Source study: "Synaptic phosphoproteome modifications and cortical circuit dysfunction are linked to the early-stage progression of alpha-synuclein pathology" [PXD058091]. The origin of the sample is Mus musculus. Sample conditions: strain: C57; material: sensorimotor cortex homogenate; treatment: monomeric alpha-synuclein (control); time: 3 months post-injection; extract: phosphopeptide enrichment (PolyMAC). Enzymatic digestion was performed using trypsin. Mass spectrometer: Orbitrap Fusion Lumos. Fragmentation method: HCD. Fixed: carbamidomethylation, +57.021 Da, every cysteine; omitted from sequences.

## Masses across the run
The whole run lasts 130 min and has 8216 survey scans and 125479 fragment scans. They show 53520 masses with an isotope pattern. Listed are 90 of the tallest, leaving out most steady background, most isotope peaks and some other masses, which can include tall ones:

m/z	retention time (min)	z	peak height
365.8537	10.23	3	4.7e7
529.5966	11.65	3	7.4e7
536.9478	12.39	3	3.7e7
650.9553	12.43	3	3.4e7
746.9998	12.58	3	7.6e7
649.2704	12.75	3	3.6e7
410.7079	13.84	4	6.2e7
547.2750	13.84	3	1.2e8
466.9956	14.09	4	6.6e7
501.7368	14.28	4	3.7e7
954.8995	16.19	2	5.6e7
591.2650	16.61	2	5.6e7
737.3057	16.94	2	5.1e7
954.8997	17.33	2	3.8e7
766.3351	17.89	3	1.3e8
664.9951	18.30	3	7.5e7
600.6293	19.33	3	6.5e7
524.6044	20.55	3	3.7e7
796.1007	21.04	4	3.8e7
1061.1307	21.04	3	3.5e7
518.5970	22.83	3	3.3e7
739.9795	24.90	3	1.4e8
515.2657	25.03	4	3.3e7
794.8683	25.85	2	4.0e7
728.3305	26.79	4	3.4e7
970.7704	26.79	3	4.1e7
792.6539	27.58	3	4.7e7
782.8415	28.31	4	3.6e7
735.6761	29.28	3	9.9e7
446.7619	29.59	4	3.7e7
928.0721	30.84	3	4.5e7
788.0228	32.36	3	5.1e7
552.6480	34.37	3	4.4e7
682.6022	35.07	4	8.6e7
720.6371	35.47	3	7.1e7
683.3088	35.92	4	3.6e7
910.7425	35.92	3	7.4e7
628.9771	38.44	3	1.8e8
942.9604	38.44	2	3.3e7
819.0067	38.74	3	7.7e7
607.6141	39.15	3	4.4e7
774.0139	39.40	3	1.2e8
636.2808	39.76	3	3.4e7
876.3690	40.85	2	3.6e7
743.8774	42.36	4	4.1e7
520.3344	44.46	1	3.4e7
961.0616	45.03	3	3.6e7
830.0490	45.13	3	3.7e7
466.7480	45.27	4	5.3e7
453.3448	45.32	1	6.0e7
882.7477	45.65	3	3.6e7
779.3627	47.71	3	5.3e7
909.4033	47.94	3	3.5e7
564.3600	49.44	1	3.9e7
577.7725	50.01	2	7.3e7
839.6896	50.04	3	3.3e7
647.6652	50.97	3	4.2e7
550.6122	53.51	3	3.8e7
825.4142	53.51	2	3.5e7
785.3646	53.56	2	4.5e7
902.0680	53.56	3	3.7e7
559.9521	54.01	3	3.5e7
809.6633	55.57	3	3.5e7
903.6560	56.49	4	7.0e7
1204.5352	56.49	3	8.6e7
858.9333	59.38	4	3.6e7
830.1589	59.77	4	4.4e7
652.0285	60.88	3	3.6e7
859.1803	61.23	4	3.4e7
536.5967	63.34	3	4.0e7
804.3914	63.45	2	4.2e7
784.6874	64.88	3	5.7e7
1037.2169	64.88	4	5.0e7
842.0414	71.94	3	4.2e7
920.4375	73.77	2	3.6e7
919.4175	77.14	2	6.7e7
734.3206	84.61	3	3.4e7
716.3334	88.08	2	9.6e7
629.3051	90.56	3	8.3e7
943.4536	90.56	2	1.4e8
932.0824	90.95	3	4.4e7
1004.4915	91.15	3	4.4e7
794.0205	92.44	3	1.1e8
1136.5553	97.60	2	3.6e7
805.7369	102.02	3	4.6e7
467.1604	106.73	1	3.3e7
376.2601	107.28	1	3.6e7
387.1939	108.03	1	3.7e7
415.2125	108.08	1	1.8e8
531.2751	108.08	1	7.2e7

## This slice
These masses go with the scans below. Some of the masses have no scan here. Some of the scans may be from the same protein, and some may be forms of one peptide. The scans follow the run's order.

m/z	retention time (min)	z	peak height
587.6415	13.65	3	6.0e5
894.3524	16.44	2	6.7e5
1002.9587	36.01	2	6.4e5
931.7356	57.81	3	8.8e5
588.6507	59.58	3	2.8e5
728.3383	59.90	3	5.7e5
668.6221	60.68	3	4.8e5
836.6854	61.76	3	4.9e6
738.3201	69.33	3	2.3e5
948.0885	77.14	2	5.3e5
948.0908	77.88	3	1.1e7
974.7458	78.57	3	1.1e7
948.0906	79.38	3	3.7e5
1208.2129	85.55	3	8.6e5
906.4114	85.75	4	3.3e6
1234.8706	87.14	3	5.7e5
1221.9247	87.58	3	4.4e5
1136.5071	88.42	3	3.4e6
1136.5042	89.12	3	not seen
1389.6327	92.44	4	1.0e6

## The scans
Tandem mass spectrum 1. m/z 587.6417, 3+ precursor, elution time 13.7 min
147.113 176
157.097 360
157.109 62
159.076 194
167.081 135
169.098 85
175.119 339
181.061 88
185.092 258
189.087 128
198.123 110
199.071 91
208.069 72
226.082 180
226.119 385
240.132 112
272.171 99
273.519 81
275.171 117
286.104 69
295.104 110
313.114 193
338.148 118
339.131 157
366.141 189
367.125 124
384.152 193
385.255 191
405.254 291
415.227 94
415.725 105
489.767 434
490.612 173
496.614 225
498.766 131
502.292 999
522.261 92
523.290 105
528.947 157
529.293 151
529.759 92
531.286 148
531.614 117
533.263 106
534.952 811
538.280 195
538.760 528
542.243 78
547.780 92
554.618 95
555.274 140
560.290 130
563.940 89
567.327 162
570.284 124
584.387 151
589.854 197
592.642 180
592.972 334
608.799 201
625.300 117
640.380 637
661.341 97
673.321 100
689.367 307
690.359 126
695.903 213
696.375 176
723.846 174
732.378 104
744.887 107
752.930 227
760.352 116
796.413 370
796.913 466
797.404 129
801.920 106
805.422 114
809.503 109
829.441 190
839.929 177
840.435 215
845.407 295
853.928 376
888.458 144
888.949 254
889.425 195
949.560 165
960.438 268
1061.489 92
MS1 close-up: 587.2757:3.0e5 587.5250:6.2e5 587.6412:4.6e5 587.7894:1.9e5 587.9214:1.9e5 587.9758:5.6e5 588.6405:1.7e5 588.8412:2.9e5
Proposed peptide: ASPQTTKAS[+79.9663]PQAKPLR
Estimated probability: 0.95
Lower-ranked matches: none in contention
From: Protein bassoon (Bsn, O88737)
Assigned peaks: 157.109 y(1)-H2O; 159.076 b(2); 175.119 y(1); 385.255 y(3); 405.254 y(7) 2+; 534.952 y(14) 3+; 584.387 y(5); 589.854 y(11)-H3PO4 2+; 640.380 y(12)-H3PO4 2+; 689.367 y(12) 2+; 744.887 y(13)-NH3 2+; 752.930 y(14)-H3PO4 2+; 801.920 y(14) 2+; 809.503 y(7); 949.560 y(9)-H3PO4

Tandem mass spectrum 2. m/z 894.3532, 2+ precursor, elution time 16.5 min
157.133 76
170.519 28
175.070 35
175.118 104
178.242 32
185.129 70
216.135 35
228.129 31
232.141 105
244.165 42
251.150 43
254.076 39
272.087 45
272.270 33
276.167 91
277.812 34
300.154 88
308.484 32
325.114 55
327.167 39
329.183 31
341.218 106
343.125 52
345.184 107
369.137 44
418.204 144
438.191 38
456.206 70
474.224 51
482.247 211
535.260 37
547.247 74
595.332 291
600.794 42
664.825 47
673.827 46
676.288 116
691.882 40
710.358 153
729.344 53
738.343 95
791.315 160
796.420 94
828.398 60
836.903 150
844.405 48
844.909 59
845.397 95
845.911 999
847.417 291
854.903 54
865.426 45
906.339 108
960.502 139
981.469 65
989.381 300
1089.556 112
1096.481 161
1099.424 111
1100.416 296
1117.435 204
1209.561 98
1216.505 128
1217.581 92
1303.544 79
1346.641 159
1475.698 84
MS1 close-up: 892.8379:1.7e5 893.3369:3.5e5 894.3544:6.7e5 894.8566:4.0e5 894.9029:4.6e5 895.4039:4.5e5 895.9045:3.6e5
Proposed peptide: IADSSVQT[+79.9663]DDEEGEGR
Estimated probability: 0.99
Lower-ranked matches: none in contention
From: Protein bassoon (Bsn, O88737)
Assigned peaks: 157.133 a(2); 175.118 y(1); 185.129 b(2); 232.141 y(2); 300.154 b(3); 418.204 y(4); 456.206 b(5)-H2O; 474.224 b(5); 547.247 y(5); 676.288 y(6); 791.315 y(7); 906.339 y(8); 989.381 y(9)-H3PO4; 1117.435 y(10)-H3PO4; 1216.505 y(11)-H3PO4; 1303.544 y(12)-H3PO4

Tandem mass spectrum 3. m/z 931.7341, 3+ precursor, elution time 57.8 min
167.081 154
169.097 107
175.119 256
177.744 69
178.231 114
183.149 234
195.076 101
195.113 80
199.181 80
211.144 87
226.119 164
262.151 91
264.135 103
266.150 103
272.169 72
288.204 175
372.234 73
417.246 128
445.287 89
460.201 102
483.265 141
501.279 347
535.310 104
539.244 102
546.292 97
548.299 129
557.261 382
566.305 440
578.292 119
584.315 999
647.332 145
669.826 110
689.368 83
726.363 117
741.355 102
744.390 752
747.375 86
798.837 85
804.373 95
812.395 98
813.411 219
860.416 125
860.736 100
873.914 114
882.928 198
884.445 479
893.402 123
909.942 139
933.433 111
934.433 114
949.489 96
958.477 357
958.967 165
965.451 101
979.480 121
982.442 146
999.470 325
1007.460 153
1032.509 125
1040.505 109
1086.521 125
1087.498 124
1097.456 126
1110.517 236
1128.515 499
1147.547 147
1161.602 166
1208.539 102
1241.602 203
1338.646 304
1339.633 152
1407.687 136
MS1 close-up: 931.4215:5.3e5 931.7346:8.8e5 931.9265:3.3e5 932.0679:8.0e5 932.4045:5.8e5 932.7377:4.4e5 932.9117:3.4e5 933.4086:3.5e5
Proposed peptide: ERSKT[+79.9663]PPSNLS[+79.9663]PIEDAS[+79.9663]PTEELR
Estimated probability: 0.85
Lower-ranked matches: ERSKTPPS[+79.9663]NLS[+79.9663]PIEDAS[+79.9663]PTEELR, probability 0.05
Positional isomers that this scan does not fully resolve.
From: Protein bassoon (Bsn, O88737)
Assigned peaks under the best match: 175.119 y(1); 183.149 int(PI-CO); 195.113 int(PP); 211.144 int(PI); 288.204 y(2); 372.234 int(RSK); 417.246 y(3); 483.265 b(4)-H2O; 501.279 b(4); 539.244 b(9) 2+; 546.292 y(4); 584.315 b(5)-H3PO4; 647.332 y(5); 669.826 y(12)-H3PO4 2+; 744.390 y(6); 813.411 y(7)-H3PO4; 884.445 y(8)-H3PO4; 982.442 y(8); 999.470 y(9)-H3PO4; 1007.460 y(18)-H3PO4 2+; 1097.456 y(9); 1128.515 y(10)-H3PO4; 1241.602 y(11)-H3PO4; 1338.646 y(12)-H3PO4

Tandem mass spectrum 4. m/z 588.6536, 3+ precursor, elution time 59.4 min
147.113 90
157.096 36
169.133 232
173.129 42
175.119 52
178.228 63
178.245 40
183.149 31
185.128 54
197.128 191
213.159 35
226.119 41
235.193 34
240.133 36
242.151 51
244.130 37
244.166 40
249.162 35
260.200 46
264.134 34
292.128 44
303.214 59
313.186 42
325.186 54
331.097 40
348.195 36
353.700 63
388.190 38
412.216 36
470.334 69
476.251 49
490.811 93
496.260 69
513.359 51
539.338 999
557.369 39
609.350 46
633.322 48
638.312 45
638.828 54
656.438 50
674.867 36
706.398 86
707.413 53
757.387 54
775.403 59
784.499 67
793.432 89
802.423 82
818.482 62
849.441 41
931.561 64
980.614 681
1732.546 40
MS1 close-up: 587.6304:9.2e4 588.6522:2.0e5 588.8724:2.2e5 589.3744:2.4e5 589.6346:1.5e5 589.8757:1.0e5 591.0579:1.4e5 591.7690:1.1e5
Proposed peptide: SPQVLYSPVSPLSPHR
Estimated probability: 0.90
Lower-ranked matches: none in contention
From: Protein bassoon (Bsn, O88737)
Assigned peaks: 157.096 a(2); 175.119 y(1); 353.700 y(6) 2+; 412.216 b(4); 496.260 y(4); 609.350 y(5); 706.398 y(6); 757.387 b(7)-H2O; 775.403 b(7); 793.432 y(7)

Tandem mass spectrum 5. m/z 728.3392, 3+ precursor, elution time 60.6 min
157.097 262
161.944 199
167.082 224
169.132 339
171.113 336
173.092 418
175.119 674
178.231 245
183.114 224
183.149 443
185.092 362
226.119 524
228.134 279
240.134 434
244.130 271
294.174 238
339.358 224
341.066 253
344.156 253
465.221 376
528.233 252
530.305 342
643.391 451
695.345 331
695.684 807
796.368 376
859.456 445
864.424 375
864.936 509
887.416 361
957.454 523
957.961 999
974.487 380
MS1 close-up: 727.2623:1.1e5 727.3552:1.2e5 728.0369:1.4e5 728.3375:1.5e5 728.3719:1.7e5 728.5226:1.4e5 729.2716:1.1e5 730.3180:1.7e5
Proposed peptide: GLGEHRDYLS[+79.9663]DSELNQLR at M+1
Estimated probability: 0.90
Lower-ranked matches: none in contention
From: Protein bassoon (Bsn, O88737)
Assigned peaks: 171.113 b(2); 175.119 y(1); 228.134 b(3); 530.305 y(4); 643.391 y(5); 695.345 precursor-H3PO4 3+; 695.684 precursor-H3PO4 3+ isotope; 859.456 y(7); 864.424 y(14)-H3PO4 2+; 957.454 y(8)-NH3; 974.487 y(8)

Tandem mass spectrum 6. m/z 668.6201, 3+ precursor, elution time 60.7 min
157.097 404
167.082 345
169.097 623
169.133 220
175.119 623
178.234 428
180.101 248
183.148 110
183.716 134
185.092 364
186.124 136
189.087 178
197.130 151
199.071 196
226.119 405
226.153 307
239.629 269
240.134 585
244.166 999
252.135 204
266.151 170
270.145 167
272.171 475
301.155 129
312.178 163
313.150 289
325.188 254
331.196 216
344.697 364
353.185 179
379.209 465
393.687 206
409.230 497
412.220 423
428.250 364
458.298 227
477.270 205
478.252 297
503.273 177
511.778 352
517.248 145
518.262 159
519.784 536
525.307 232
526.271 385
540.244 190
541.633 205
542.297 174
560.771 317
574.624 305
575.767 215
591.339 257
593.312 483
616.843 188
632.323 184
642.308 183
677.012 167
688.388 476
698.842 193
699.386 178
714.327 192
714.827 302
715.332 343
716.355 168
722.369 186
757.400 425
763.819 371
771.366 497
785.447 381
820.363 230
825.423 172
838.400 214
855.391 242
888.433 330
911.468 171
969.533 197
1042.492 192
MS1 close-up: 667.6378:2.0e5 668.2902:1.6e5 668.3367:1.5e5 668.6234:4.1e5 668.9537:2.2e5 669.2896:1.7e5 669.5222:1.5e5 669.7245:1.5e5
Proposed peptide: SPQVLYS[+79.9663]PVS[+79.9663]PLS[+79.9663]PHR
Estimated probability: 0.75
Lower-ranked matches: SPQVLY[+79.9663]SPVS[+79.9663]PLS[+79.9663]PHR, probability 0.20
Positional isomers that this scan does not fully resolve.
From: Protein bassoon (Bsn, O88737)
Assigned peaks under the best match: 157.097 a(2); 167.082 b(2)-H2O; 175.119 y(1); 185.092 b(2); 239.629 y(4)-H3PO4 2+; 312.178 y(2); 313.150 b(3); 325.188 int(PQV); 344.697 y(6)-H3PO4 2+; 393.687 y(6) 2+; 409.230 y(3); 412.220 b(4); 478.252 y(4)-H3PO4; 525.307 b(5); 591.339 y(5)-H3PO4; 688.388 y(6)-H3PO4; 855.391 y(7)-H3PO4

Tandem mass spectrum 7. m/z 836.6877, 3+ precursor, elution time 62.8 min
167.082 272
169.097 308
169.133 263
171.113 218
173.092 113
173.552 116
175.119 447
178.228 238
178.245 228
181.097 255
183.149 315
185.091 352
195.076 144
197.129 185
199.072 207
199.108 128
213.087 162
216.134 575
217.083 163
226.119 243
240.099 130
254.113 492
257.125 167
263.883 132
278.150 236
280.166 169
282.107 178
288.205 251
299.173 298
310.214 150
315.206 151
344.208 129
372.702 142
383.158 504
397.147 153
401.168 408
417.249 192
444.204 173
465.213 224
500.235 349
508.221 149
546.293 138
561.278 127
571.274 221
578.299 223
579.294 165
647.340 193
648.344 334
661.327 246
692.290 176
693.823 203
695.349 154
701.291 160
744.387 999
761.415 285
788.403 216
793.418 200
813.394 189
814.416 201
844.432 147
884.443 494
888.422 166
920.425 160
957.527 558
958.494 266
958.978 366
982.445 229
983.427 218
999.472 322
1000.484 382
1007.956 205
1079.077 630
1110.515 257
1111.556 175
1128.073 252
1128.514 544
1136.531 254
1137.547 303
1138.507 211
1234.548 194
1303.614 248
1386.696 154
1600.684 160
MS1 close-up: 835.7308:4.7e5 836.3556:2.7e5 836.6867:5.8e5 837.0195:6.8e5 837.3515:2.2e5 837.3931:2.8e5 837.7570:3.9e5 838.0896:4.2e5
Relative to scan 3, the neutral mass is about 285.14 Da lighter. Shared peaks include scan 3's y(1), y(2), y(3), y(4), y(5), y(6) and y(8). Shifted by that mass: scan 3's b(4) to 216.134 (b(2) here).
Proposed peptide: SKT[+79.9663]PPSNLS[+79.9663]PIEDAS[+79.9663]PTEELR
Estimated probability: 0.70
Lower-ranked matches: SKT[+79.9663]PPS[+79.9663]NLSPIEDAS[+79.9663]PTEELR, probability 0.10; SKTPPS[+79.9663]NLS[+79.9663]PIEDAS[+79.9663]PTEELR, probability 0.05
Positional isomers that this scan does not fully resolve.
From: Protein bassoon (Bsn, O88737)
Assigned peaks under the best match: 175.119 y(1); 199.108 b(2)-NH3; 216.134 b(2); 288.205 y(2); 299.173 b(3)-H3PO4; 372.702 y(6) 2+; 397.147 b(3); 417.249 y(3); 444.204 b(8)-H2O 2+; 500.235 y(9)-H3PO4 2+; 546.293 y(4); 647.340 y(5); 744.387 y(6); 884.443 y(8)-H3PO4; 982.445 y(8); 999.472 y(9)-H3PO4; 1000.484 y(9)-H3PO4 isotope; 1128.514 y(10)-H3PO4

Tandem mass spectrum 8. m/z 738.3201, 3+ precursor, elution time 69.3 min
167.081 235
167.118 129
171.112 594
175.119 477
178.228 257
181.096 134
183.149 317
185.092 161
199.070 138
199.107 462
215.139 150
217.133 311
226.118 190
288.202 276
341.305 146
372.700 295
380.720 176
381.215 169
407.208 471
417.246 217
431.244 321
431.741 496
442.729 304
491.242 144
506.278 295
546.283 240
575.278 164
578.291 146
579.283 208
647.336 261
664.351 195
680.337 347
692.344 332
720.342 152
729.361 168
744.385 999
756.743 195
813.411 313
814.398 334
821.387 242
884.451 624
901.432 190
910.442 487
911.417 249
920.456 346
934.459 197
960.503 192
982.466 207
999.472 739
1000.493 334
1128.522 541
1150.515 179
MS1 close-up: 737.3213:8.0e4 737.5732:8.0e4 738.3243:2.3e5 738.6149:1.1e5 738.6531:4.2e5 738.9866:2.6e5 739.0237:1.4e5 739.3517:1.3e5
Against scan 3, the neutral mass is about 580.24 Da lighter. Shared peaks include scan 3's y(1), y(2), y(3), y(4), y(5) and y(6).
Proposed peptide: TPPSNLS[+79.9663]PIEDAS[+79.9663]PTEELR
Estimated probability: 0.85
Lower-ranked matches: TPPS[+79.9663]NLSPIEDAS[+79.9663]PTEELR, probability 0.10
Positional isomers that this scan does not fully resolve.
From: Protein bassoon (Bsn, O88737) (or a close relative)
Assigned peaks under the best match: 167.081 int(PS-H2O); 171.112 a(2); 175.119 y(1); 181.096 b(2)-H2O; 185.092 int(PS); 199.107 b(2); 288.202 y(2); 372.700 y(6) 2+; 407.208 y(7)-H3PO4 2+; 417.246 y(3); 442.729 y(8)-H3PO4 2+; 546.283 y(4); 647.336 y(5); 744.385 y(6); 813.411 y(7)-H3PO4; 884.451 y(8)-H3PO4; 999.472 y(9)-H3PO4; 1128.522 y(10)-H3PO4

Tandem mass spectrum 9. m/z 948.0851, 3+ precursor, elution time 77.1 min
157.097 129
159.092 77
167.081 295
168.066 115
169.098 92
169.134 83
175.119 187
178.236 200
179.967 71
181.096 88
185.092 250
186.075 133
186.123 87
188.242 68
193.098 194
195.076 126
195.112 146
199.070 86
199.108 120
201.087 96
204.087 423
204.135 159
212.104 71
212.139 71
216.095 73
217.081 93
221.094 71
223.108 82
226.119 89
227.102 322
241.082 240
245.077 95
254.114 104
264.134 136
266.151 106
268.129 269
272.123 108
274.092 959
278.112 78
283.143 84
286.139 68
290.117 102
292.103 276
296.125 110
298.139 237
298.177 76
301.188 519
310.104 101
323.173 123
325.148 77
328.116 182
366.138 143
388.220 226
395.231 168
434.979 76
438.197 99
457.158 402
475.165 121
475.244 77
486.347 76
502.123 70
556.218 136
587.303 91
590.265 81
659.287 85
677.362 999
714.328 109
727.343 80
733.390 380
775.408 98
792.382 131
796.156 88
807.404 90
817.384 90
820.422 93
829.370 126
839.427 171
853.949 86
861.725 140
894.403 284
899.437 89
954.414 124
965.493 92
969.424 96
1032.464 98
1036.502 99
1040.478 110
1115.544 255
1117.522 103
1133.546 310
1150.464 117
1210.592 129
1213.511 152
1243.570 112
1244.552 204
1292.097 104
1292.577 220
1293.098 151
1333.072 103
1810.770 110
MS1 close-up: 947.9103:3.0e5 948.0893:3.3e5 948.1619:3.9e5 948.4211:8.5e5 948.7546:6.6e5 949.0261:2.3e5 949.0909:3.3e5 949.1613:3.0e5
Proposed peptide: GYSYFTGSSPPLS[+79.9663]PSTPSESPTFSPGK
Estimated probability: 0.20
Lower-ranked matches: GYSYFTGSSPPLSPST[+79.9663]PSESPTFSPGK, probability 0.20; GYSYFTGSS[+79.9663]PPLSPSTPSESPTFSPGK, probability 0.15; GYSYFTGSSPPLSPS[+79.9663]TPSESPTFSPGK, probability 0.10
Positional isomers that this scan does not fully resolve.
From: Protein bassoon (Bsn, O88737), if the peptide is right
Assigned peaks under the best match: 186.123 y(2)-H2O; 193.098 a(2); 204.135 y(2); 221.094 b(2); 290.117 b(3)-H2O; 301.188 y(3); 388.220 y(4); 733.390 y(7); 820.422 y(8); 1036.502 y(10); 1115.544 y(11)-H2O; 1133.546 y(11)

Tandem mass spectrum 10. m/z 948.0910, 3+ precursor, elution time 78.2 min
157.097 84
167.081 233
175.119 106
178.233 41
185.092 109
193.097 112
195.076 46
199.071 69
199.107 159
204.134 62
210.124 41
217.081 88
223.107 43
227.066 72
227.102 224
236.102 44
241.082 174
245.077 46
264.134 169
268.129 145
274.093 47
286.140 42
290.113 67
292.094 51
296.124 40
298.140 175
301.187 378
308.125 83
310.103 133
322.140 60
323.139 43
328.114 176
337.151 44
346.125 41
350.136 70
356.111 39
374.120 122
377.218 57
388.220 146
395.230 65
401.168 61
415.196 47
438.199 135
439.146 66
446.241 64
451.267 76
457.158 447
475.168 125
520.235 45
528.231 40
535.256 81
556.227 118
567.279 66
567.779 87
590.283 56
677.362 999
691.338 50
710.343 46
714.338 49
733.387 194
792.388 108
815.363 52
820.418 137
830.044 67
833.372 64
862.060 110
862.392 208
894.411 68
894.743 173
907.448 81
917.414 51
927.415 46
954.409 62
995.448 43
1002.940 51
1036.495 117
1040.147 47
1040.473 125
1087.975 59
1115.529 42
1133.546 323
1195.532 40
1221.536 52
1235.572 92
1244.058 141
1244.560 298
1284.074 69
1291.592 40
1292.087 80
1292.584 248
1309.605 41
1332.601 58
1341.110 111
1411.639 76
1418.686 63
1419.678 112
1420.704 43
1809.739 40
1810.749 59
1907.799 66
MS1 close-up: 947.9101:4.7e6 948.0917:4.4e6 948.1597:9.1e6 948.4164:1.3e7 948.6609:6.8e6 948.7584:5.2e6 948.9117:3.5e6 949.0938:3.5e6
Proposed peptide: GYSYFTGSSPPLS[+79.9663]PSTPSESPTFSPGK
Estimated probability: 0.30
Lower-ranked matches: GYSYFTGSS[+79.9663]PPLSPSTPSESPTFSPGK, probability 0.25; GYSY[+79.9663]FTGSSPPLSPSTPSESPTFSPGK, probability 0.15; GYSYFTGS[+79.9663]SPPLSPSTPSESPTFSPGK, probability 0.05
Positional isomers that this scan does not fully resolve.
From: Protein bassoon (Bsn, O88737), if the peptide is right
Assigned peaks under the best match: 193.097 a(2); 204.134 y(2); 290.113 b(3)-H2O; 301.187 y(3); 308.125 b(3); 388.220 y(4); 567.279 y(11) 2+; 567.779 y(11) 2+ isotope; 733.387 y(7); 820.418 y(8); 1036.495 y(10); 1115.529 y(11)-H2O; 1133.546 y(11); 1418.686 y(14)

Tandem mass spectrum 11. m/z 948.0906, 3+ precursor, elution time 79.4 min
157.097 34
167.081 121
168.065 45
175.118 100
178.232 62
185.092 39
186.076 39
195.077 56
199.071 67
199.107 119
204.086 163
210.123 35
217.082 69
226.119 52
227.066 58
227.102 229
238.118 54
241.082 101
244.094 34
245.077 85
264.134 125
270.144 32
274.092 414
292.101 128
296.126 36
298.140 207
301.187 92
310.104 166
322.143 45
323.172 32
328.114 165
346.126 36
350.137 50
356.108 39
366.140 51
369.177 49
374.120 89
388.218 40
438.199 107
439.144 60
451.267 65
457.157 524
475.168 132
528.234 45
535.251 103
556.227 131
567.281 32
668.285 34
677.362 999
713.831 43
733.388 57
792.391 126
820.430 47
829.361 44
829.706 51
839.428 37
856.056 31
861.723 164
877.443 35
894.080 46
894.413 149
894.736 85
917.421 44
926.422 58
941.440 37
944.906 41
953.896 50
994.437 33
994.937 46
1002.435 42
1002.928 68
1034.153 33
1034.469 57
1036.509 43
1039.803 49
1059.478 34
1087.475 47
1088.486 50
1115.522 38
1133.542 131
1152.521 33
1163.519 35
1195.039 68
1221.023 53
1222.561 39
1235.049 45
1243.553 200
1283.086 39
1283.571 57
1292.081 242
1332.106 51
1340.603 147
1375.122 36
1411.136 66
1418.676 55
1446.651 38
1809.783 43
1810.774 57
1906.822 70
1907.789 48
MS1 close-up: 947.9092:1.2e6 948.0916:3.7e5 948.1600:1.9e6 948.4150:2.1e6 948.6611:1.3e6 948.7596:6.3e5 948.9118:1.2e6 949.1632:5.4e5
Proposed peptide: GYSY[+79.9663]FTGSSPPLSPSTPSESPTFSPGK
Estimated probability: 0.30
Lower-ranked matches: GY[+79.9663]SYFTGSSPPLSPSTPSESPTFSPGK, probability 0.25; GYSYFTGSSPPLS[+79.9663]PSTPSESPTFSPGK, probability 0.10; GYSYFTGSS[+79.9663]PPLSPSTPSESPTFSPGK, probability 0.10
Positional isomers that this scan does not fully resolve.
From: Protein bassoon (Bsn, O88737), if the peptide is right
Assigned peaks under the best match: 301.187 y(3); 388.218 y(4); 567.281 y(11) 2+; 733.388 y(7); 820.430 y(8); 1036.509 y(10); 1115.522 y(11)-H2O; 1133.542 y(11); 1418.676 y(14)

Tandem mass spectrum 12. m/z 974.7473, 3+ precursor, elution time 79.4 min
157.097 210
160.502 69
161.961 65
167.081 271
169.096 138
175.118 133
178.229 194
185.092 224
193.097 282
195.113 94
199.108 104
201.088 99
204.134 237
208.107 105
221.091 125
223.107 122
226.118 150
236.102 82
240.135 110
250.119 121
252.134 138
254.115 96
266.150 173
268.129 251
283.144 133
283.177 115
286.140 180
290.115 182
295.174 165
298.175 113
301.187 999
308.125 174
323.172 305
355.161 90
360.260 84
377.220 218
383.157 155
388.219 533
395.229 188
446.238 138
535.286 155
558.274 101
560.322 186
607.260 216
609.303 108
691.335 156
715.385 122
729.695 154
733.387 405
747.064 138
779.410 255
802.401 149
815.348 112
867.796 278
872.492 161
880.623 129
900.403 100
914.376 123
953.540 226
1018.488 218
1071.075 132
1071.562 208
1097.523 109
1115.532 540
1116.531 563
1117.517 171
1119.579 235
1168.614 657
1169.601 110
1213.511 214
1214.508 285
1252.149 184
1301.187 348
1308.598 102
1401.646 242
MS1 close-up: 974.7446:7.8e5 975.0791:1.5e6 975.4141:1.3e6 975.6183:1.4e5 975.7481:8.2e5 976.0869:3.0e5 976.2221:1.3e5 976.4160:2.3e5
Proposed peptide: GYSYFTGSSPPLS[+79.9663]PSTPSES[+79.9663]PTFSPGK
Estimated probability: 0.35
Lower-ranked matches: GYSYFTGSS[+79.9663]PPLSPSTPSES[+79.9663]PTFSPGK, probability 0.25; GYSYFTGS[+79.9663]SPPLSPSTPSES[+79.9663]PTFSPGK, probability 0.05; GYSYFT[+79.9663]GSSPPLSPSTPSES[+79.9663]PTFSPGK, probability 0.05
Positional isomers that this scan does not fully resolve.
From: Protein bassoon (Bsn, O88737), if the peptide is right
Assigned peaks under the best match: 193.097 a(2); 204.134 y(2); 221.091 b(2); 268.129 int(PST-H2O); 283.177 y(3)-H2O; 286.140 int(PST); 290.115 b(3)-H2O; 301.187 y(3); 308.125 b(3); 388.219 y(4); 395.229 int(SPPL); 535.286 y(5); 558.274 y(11)-H3PO4 2+; 607.260 y(11) 2+; 733.387 y(7); 802.401 y(8)-H3PO4; 1018.488 y(10)-H3PO4; 1115.532 y(11)-H3PO4; 1116.531 y(11)-H3PO4 isotope; 1213.511 y(11); 1214.508 y(11) isotope

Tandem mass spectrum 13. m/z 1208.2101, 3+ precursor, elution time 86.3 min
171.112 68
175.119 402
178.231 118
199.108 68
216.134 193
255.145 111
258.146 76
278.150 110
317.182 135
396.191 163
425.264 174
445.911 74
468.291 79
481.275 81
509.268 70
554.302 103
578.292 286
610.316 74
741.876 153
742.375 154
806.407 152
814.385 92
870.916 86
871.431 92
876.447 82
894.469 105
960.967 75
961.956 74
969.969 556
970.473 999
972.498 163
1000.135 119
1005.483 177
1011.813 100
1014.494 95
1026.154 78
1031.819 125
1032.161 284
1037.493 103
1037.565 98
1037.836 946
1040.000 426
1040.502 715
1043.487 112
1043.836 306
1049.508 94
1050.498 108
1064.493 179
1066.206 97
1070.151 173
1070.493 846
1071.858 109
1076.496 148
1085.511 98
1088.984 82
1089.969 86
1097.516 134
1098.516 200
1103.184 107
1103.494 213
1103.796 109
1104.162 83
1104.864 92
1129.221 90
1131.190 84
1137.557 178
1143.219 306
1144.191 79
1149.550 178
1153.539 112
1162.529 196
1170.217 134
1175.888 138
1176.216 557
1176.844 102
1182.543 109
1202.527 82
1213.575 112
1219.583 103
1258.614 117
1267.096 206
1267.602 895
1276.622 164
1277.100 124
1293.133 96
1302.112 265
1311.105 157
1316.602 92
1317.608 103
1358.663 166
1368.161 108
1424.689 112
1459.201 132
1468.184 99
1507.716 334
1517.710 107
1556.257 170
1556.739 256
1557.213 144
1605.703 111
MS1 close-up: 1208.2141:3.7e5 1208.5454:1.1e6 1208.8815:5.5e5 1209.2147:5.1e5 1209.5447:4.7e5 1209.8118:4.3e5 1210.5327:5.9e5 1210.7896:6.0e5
Proposed peptide: SKTPPSNLS[+79.9663]PIEDAS[+79.9663]PTEELRQAAEMEELHR
Estimated probability: 0.75
Lower-ranked matches: SKTPPS[+79.9663]NLSPIEDAS[+79.9663]PTEELRQAAEMEELHR, probability 0.20
Positional isomers that this scan does not fully resolve.
From: Protein bassoon (Bsn, O88737)
Assigned peaks under the best match: 175.119 y(1); 199.108 b(2)-NH3; 216.134 b(2); 317.182 b(3); 425.264 y(3); 554.302 y(4); 741.876 y(12) 2+; 742.375 y(12) 2+ isotope; 806.407 y(13) 2+; 814.385 y(6); 870.916 y(14) 2+; 894.469 b(9)-H3PO4; 960.967 y(16)-H2O 2+; 969.969 y(16) 2+; 970.473 y(16) 2+ isotope; 1040.000 y(18)-H3PO4 2+; 1040.502 y(18)-H3PO4 2+ isotope; 1085.511 y(9); 1088.984 y(18) 2+; 1097.516 y(19)-H3PO4 2+; 1202.527 precursor-NH3 3+; 1213.575 y(10); 1267.096 y(22)-H3PO4 2+; 1517.710 b(14)

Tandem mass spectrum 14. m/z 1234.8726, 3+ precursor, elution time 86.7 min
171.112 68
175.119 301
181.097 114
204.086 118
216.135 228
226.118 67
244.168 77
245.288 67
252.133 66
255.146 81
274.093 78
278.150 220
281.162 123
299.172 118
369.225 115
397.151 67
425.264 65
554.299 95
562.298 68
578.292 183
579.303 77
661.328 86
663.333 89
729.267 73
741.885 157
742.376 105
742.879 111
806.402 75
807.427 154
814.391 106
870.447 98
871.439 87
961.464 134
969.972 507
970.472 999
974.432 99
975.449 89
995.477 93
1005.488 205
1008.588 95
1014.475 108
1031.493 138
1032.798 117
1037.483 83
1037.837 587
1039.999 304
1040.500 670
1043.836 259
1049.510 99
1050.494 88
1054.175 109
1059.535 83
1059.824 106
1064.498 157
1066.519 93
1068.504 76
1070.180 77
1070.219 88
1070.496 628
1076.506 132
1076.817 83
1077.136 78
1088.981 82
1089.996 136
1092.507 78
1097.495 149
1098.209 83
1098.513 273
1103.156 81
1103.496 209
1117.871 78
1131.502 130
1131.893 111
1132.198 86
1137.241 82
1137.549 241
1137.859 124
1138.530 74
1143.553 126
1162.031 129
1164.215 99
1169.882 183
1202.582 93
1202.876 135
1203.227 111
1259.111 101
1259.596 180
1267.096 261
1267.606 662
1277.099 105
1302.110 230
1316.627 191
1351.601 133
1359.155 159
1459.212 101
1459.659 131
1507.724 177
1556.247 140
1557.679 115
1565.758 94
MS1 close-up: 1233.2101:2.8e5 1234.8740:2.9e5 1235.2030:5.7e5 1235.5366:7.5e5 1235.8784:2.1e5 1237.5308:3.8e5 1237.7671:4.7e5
Proposed peptide: SKT[+79.9663]PPSNLS[+79.9663]PIEDAS[+79.9663]PTEELRQAAEMEELHR
Estimated probability: 0.85
Lower-ranked matches: S[+79.9663]KTPPSNLS[+79.9663]PIEDAS[+79.9663]PTEELRQAAEMEELHR, probability 0.05
Positional isomers that this scan does not fully resolve.
From: Protein bassoon (Bsn, O88737)
Assigned peaks under the best match: 175.119 y(1); 216.135 b(2); 299.172 b(3)-H3PO4; 397.151 b(3); 425.264 y(3); 554.299 y(4); 741.885 y(12) 2+; 806.402 y(13) 2+; 807.427 b(8)-H3PO4; 814.391 y(6); 961.464 y(16)-NH3 2+; 969.972 y(16) 2+; 970.472 y(16) 2+ isotope; 974.432 b(9)-H3PO4; 1014.475 y(8); 1039.999 y(18)-H3PO4 2+; 1040.500 y(18)-H3PO4 2+ isotope; 1088.981 y(18) 2+; 1162.031 y(20)-H3PO4 2+; 1267.096 y(22)-H3PO4 2+; 1267.606 y(22)-H3PO4 2+ isotope

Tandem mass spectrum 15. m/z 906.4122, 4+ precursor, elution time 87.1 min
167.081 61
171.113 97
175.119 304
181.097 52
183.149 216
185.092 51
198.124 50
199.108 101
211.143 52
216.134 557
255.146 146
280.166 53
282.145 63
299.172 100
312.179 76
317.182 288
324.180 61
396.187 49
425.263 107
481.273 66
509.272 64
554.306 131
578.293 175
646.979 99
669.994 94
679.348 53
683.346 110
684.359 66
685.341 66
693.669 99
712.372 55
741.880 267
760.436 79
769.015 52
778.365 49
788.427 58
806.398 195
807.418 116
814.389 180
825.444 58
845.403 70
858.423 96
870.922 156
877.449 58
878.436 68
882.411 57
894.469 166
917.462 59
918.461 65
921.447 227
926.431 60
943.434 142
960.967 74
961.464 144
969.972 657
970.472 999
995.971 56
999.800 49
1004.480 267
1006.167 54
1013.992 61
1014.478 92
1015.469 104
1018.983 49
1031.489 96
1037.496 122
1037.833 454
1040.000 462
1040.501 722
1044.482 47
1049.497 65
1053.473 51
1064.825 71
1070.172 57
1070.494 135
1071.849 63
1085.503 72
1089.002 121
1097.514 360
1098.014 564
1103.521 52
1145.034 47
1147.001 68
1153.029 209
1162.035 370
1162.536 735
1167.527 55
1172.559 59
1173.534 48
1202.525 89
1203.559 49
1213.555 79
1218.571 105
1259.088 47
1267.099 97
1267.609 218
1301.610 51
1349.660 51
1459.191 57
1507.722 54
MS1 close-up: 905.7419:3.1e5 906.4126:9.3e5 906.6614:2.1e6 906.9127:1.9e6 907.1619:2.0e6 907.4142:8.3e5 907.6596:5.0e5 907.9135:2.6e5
Compared with scan 14, this peptide measures about 79.98 Da lighter. Recurring here: scan 14's y(3), y(4), y(6), y(8), y(12) 2+, y(13) 2+, y(16) 2+ and y(18) 2+. Shifted by that mass: that scan's b(3) to 317.182.
Proposed peptide: SKTPPSNLS[+79.9663]PIEDAS[+79.9663]PTEELRQAAEMEELHR
Estimated probability: 0.98
Lower-ranked matches: none in contention
From: Protein bassoon (Bsn, O88737)
Assigned peaks: 167.081 int(PS-H2O); 175.119 y(1); 183.149 int(PI-CO); 185.092 int(PS); 198.124 b(2)-H2O; 199.108 b(2)-NH3; 211.143 int(PI); 216.134 b(2); 282.145 int(PPS); 299.172 b(3)-H2O; 312.179 y(2); 317.182 b(3); 396.187 int(PPSN); 425.263 y(3); 509.272 int(PPSNL); 554.306 y(4); 646.979 y(16) 3+; 683.346 y(5); 685.341 y(11) 2+; 712.372 b(7); 741.880 y(12) 2+; 806.398 y(13) 2+; 814.389 y(6); 825.444 b(8); 870.922 y(14) 2+; 894.469 b(9)-H3PO4; 921.447 y(15) 2+; 943.434 y(7); 960.967 y(16)-H2O 2+; 961.464 y(16)-NH3 2+; 969.972 y(16) 2+; 970.472 y(16) 2+ isotope; 1004.480 y(17)-H3PO4 2+; 1014.478 y(8); 1040.000 y(18)-H3PO4 2+; 1040.501 y(18)-H3PO4 2+ isotope; 1053.473 y(17) 2+; 1085.503 y(9); 1089.002 y(18) 2+; 1097.514 y(19)-H3PO4 2+; 1098.014 y(19)-H3PO4 2+ isotope; 1162.035 y(20)-H3PO4 2+; 1162.536 y(20)-H3PO4 2+ isotope; 1202.525 y(20)-NH3 2+; 1213.555 y(10); 1218.571 y(21)-H3PO4 2+; 1267.099 y(22)-H3PO4 2+; 1267.609 y(22)-H3PO4 2+ isotope

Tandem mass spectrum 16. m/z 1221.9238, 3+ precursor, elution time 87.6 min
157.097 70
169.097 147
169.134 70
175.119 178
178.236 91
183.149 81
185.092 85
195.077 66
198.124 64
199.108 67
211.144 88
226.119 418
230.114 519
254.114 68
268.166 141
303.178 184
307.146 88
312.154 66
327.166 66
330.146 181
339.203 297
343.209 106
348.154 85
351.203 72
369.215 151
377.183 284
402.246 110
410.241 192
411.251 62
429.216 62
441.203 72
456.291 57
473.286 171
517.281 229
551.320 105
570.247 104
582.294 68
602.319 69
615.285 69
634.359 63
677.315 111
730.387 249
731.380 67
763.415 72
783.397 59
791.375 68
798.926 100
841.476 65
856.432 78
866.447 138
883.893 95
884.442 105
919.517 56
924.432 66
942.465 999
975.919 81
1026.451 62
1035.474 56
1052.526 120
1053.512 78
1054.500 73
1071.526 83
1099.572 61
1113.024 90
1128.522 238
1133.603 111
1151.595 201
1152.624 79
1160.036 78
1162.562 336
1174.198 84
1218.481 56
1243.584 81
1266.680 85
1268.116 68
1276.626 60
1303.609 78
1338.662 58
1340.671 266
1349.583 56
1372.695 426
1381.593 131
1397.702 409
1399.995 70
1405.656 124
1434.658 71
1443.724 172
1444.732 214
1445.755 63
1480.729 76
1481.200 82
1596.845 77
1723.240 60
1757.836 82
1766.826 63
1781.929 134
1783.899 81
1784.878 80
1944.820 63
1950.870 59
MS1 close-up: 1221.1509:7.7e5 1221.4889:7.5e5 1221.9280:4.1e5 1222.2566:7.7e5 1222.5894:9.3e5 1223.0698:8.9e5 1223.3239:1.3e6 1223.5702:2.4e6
Proposed peptide: SPSVS[+79.9663]PDRGSTPTSPYSVPQIAPLPSSTLCPICK
Estimated probability: 0.20
Lower-ranked matches: SPSVSPDRGSTPTS[+79.9663]PYSVPQIAPLPSSTLCPICK, probability 0.20; S[+79.9663]PSVSPDRGSTPTSPYSVPQIAPLPSSTLCPICK, probability 0.10; SPSVSPDRGST[+79.9663]PTSPYSVPQIAPLPSSTLCPICK, probability 0.10
Positional isomers that this scan does not fully resolve.
From: Protein bassoon (Bsn, O88737), if the peptide is right
Assigned peaks under the best match: 157.097 a(2); 185.092 b(2); 254.114 b(3)-H2O; 307.146 y(2); 517.281 y(4); 677.315 y(5); 1053.512 b(11)-H3PO4; 1162.562 y(10); 1349.583 b(13); 1372.695 y(12); 1443.724 y(13); 1444.732 y(13) isotope; 1781.929 y(16)

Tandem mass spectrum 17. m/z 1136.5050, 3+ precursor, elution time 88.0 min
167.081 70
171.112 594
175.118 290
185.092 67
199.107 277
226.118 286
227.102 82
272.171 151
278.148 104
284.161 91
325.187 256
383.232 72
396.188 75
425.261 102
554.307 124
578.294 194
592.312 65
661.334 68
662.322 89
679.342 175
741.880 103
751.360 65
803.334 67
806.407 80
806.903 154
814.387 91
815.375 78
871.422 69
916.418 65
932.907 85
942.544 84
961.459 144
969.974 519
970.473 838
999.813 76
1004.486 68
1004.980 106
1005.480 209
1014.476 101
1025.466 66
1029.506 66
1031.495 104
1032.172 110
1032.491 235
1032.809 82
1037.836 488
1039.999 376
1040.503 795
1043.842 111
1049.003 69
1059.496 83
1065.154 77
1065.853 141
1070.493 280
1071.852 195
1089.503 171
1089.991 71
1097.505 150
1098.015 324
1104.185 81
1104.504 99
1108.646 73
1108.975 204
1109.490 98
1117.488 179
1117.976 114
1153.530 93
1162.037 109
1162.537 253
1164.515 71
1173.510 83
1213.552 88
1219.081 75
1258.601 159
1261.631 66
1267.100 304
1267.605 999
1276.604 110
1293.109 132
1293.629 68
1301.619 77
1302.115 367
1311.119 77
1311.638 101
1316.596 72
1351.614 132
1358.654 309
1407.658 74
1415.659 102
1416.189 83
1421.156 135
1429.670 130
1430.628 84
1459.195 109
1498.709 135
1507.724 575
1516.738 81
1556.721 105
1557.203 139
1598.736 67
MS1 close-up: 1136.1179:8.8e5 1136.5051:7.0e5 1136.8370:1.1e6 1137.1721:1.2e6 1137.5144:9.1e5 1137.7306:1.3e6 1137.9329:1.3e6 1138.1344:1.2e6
Compared with scan 15, the neutral mass is about 215.13 Da lighter. Recurring here: scan 15's y(3), y(4), y(6), y(8), y(10), y(12) 2+, y(13) 2+ and y(16) 2+.
Proposed peptide: TPPSNLS[+79.9663]PIEDAS[+79.9663]PTEELRQAAEMEELHR
Estimated probability: 0.75
Lower-ranked matches: TPPS[+79.9663]NLSPIEDAS[+79.9663]PTEELRQAAEMEELHR, probability 0.20
Positional isomers that this scan does not fully resolve.
From: Protein bassoon (Bsn, O88737) (or a close relative)
Assigned peaks under the best match: 171.112 a(2); 175.118 y(1); 199.107 b(2); 278.148 b(3)-H2O; 396.188 int(PPSN); 425.261 y(3); 554.307 y(4); 592.312 b(6)-H2O; 679.342 b(7)-H3PO4; 741.880 y(12) 2+; 806.407 y(13) 2+; 806.903 y(13) 2+ isotope; 814.387 y(6); 961.459 y(16)-NH3 2+; 969.974 y(16) 2+; 970.473 y(16) 2+ isotope; 1004.486 y(17)-H3PO4 2+; 1004.980 y(17)-H3PO4 2+ isotope; 1005.480 y(17)-H3PO4 2+ 2nd isotope; 1014.476 y(8); 1039.999 y(18)-H3PO4 2+; 1040.503 y(18)-H3PO4 2+ isotope; 1097.505 y(19)-H3PO4 2+; 1098.015 y(19)-H3PO4 2+ isotope; 1162.037 y(20)-H3PO4 2+; 1162.537 y(20)-H3PO4 2+ isotope; 1213.552 y(10); 1267.100 y(22)-H3PO4 2+

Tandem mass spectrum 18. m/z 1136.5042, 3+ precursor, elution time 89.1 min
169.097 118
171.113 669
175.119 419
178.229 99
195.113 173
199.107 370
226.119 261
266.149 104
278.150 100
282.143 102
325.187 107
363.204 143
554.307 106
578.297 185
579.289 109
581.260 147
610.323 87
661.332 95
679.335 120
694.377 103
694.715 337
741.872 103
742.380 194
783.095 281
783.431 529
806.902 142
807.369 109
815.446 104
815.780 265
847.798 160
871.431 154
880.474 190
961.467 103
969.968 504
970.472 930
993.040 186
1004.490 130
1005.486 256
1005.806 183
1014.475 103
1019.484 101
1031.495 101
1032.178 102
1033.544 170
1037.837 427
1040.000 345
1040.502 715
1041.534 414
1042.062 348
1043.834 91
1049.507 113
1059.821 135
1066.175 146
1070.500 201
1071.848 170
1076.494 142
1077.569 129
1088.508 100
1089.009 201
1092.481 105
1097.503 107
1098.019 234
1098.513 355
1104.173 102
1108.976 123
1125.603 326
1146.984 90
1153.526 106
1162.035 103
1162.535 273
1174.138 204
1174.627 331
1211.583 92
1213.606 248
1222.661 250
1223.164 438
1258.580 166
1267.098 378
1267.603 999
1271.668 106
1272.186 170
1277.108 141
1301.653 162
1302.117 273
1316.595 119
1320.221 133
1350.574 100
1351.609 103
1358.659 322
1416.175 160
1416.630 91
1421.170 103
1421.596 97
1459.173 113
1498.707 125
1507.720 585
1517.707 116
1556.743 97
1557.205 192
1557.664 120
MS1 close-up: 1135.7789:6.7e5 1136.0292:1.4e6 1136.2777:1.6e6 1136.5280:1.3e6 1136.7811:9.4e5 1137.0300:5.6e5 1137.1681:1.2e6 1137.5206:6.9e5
Relative to scan 15, the neutral mass is about 215.13 Da lighter. Shared peaks include scan 15's y(1), y(4), y(8), y(12) 2+, y(16) 2+ and y(18) 2+. Shifted by that mass: that scan's b(8) to 610.323 (b(6) here).
Proposed peptide: TPPSNLS[+79.9663]PIEDAS[+79.9663]PTEELRQAAEMEELHR
Estimated probability: 0.85
Lower-ranked matches: none in contention
From: Protein bassoon (Bsn, O88737) (or a close relative)
Assigned peaks: 171.113 a(2); 175.119 y(1); 199.107 b(2); 278.150 b(3)-H2O; 554.307 y(4); 610.323 b(6); 679.335 b(7)-H3PO4; 741.872 y(12) 2+; 961.467 y(16)-NH3 2+; 969.968 y(16) 2+; 970.472 y(16) 2+ isotope; 1004.490 y(17)-H3PO4 2+; 1014.475 y(8); 1040.000 y(18)-H3PO4 2+; 1040.502 y(18)-H3PO4 2+ isotope; 1089.009 y(18) 2+; 1097.503 y(19)-H3PO4 2+; 1162.035 y(20)-H3PO4 2+; 1162.535 y(20)-H3PO4 2+ isotope; 1258.580 y(21)-H2O 2+; 1267.098 y(22)-H3PO4 2+; 1267.603 y(22)-H3PO4 2+ isotope

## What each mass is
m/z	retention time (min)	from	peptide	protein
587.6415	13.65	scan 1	ASPQTTKAS[+79.9663]PQAKPLR	Bsn
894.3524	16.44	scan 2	IADSSVQT[+79.9663]DDEEGEGR	Bsn
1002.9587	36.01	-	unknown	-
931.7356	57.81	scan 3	ERSKT[+79.9663]PPSNLS[+79.9663]PIEDAS[+79.9663]PTEELR (site uncertain)	Bsn
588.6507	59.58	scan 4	SPQVLYSPVSPLSPHR	Bsn
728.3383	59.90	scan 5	GLGEHRDYLS[+79.9663]DSELNQLR at M+1	Bsn
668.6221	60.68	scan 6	SPQVLYS[+79.9663]PVS[+79.9663]PLS[+79.9663]PHR (site uncertain)	Bsn
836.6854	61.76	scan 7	SKT[+79.9663]PPSNLS[+79.9663]PIEDAS[+79.9663]PTEELR (site uncertain)	Bsn
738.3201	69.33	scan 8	TPPSNLS[+79.9663]PIEDAS[+79.9663]PTEELR (site uncertain)	Bsn (or a close relative)
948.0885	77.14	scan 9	GYSYFTGSSPPLS[+79.9663]PSTPSESPTFSPGK (only a guess)	Bsn, if the peptide is right
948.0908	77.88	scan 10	GYSYFTGSSPPLS[+79.9663]PSTPSESPTFSPGK (only a guess)	Bsn, if the peptide is right
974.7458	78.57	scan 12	GYSYFTGSSPPLS[+79.9663]PSTPSES[+79.9663]PTFSPGK (only a guess)	Bsn, if the peptide is right
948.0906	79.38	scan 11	GYSY[+79.9663]FTGSSPPLSPSTPSESPTFSPGK (only a guess)	Bsn, if the peptide is right
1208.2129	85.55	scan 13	SKTPPSNLS[+79.9663]PIEDAS[+79.9663]PTEELRQAAEMEELHR (site uncertain)	Bsn
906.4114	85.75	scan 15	SKTPPSNLS[+79.9663]PIEDAS[+79.9663]PTEELRQAAEMEELHR	Bsn
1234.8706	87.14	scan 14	SKT[+79.9663]PPSNLS[+79.9663]PIEDAS[+79.9663]PTEELRQAAEMEELHR (site uncertain)	Bsn
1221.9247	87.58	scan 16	SPSVS[+79.9663]PDRGSTPTSPYSVPQIAPLPSSTLCPICK (only a guess)	Bsn, if the peptide is right
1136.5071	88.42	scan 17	TPPSNLS[+79.9663]PIEDAS[+79.9663]PTEELRQAAEMEELHR (site uncertain)	Bsn (or a close relative)
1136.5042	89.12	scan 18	TPPSNLS[+79.9663]PIEDAS[+79.9663]PTEELRQAAEMEELHR	Bsn (or a close relative)
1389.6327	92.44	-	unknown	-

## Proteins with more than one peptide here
- Scans 1, 2, 3, 4, 5, 6, 7, 8, 13, 14, 15, 17 and 18: 9 peptides of Protein bassoon (Bsn, O88737). These scans cover residues 592-607, 1098-1130, 2588-2603, 2799-2814 and 3013-3030 of its 3942 residues. 2 of the peptides could also come from a close relative. Scans 9, 10, 11, 12 and 16 may belong here too.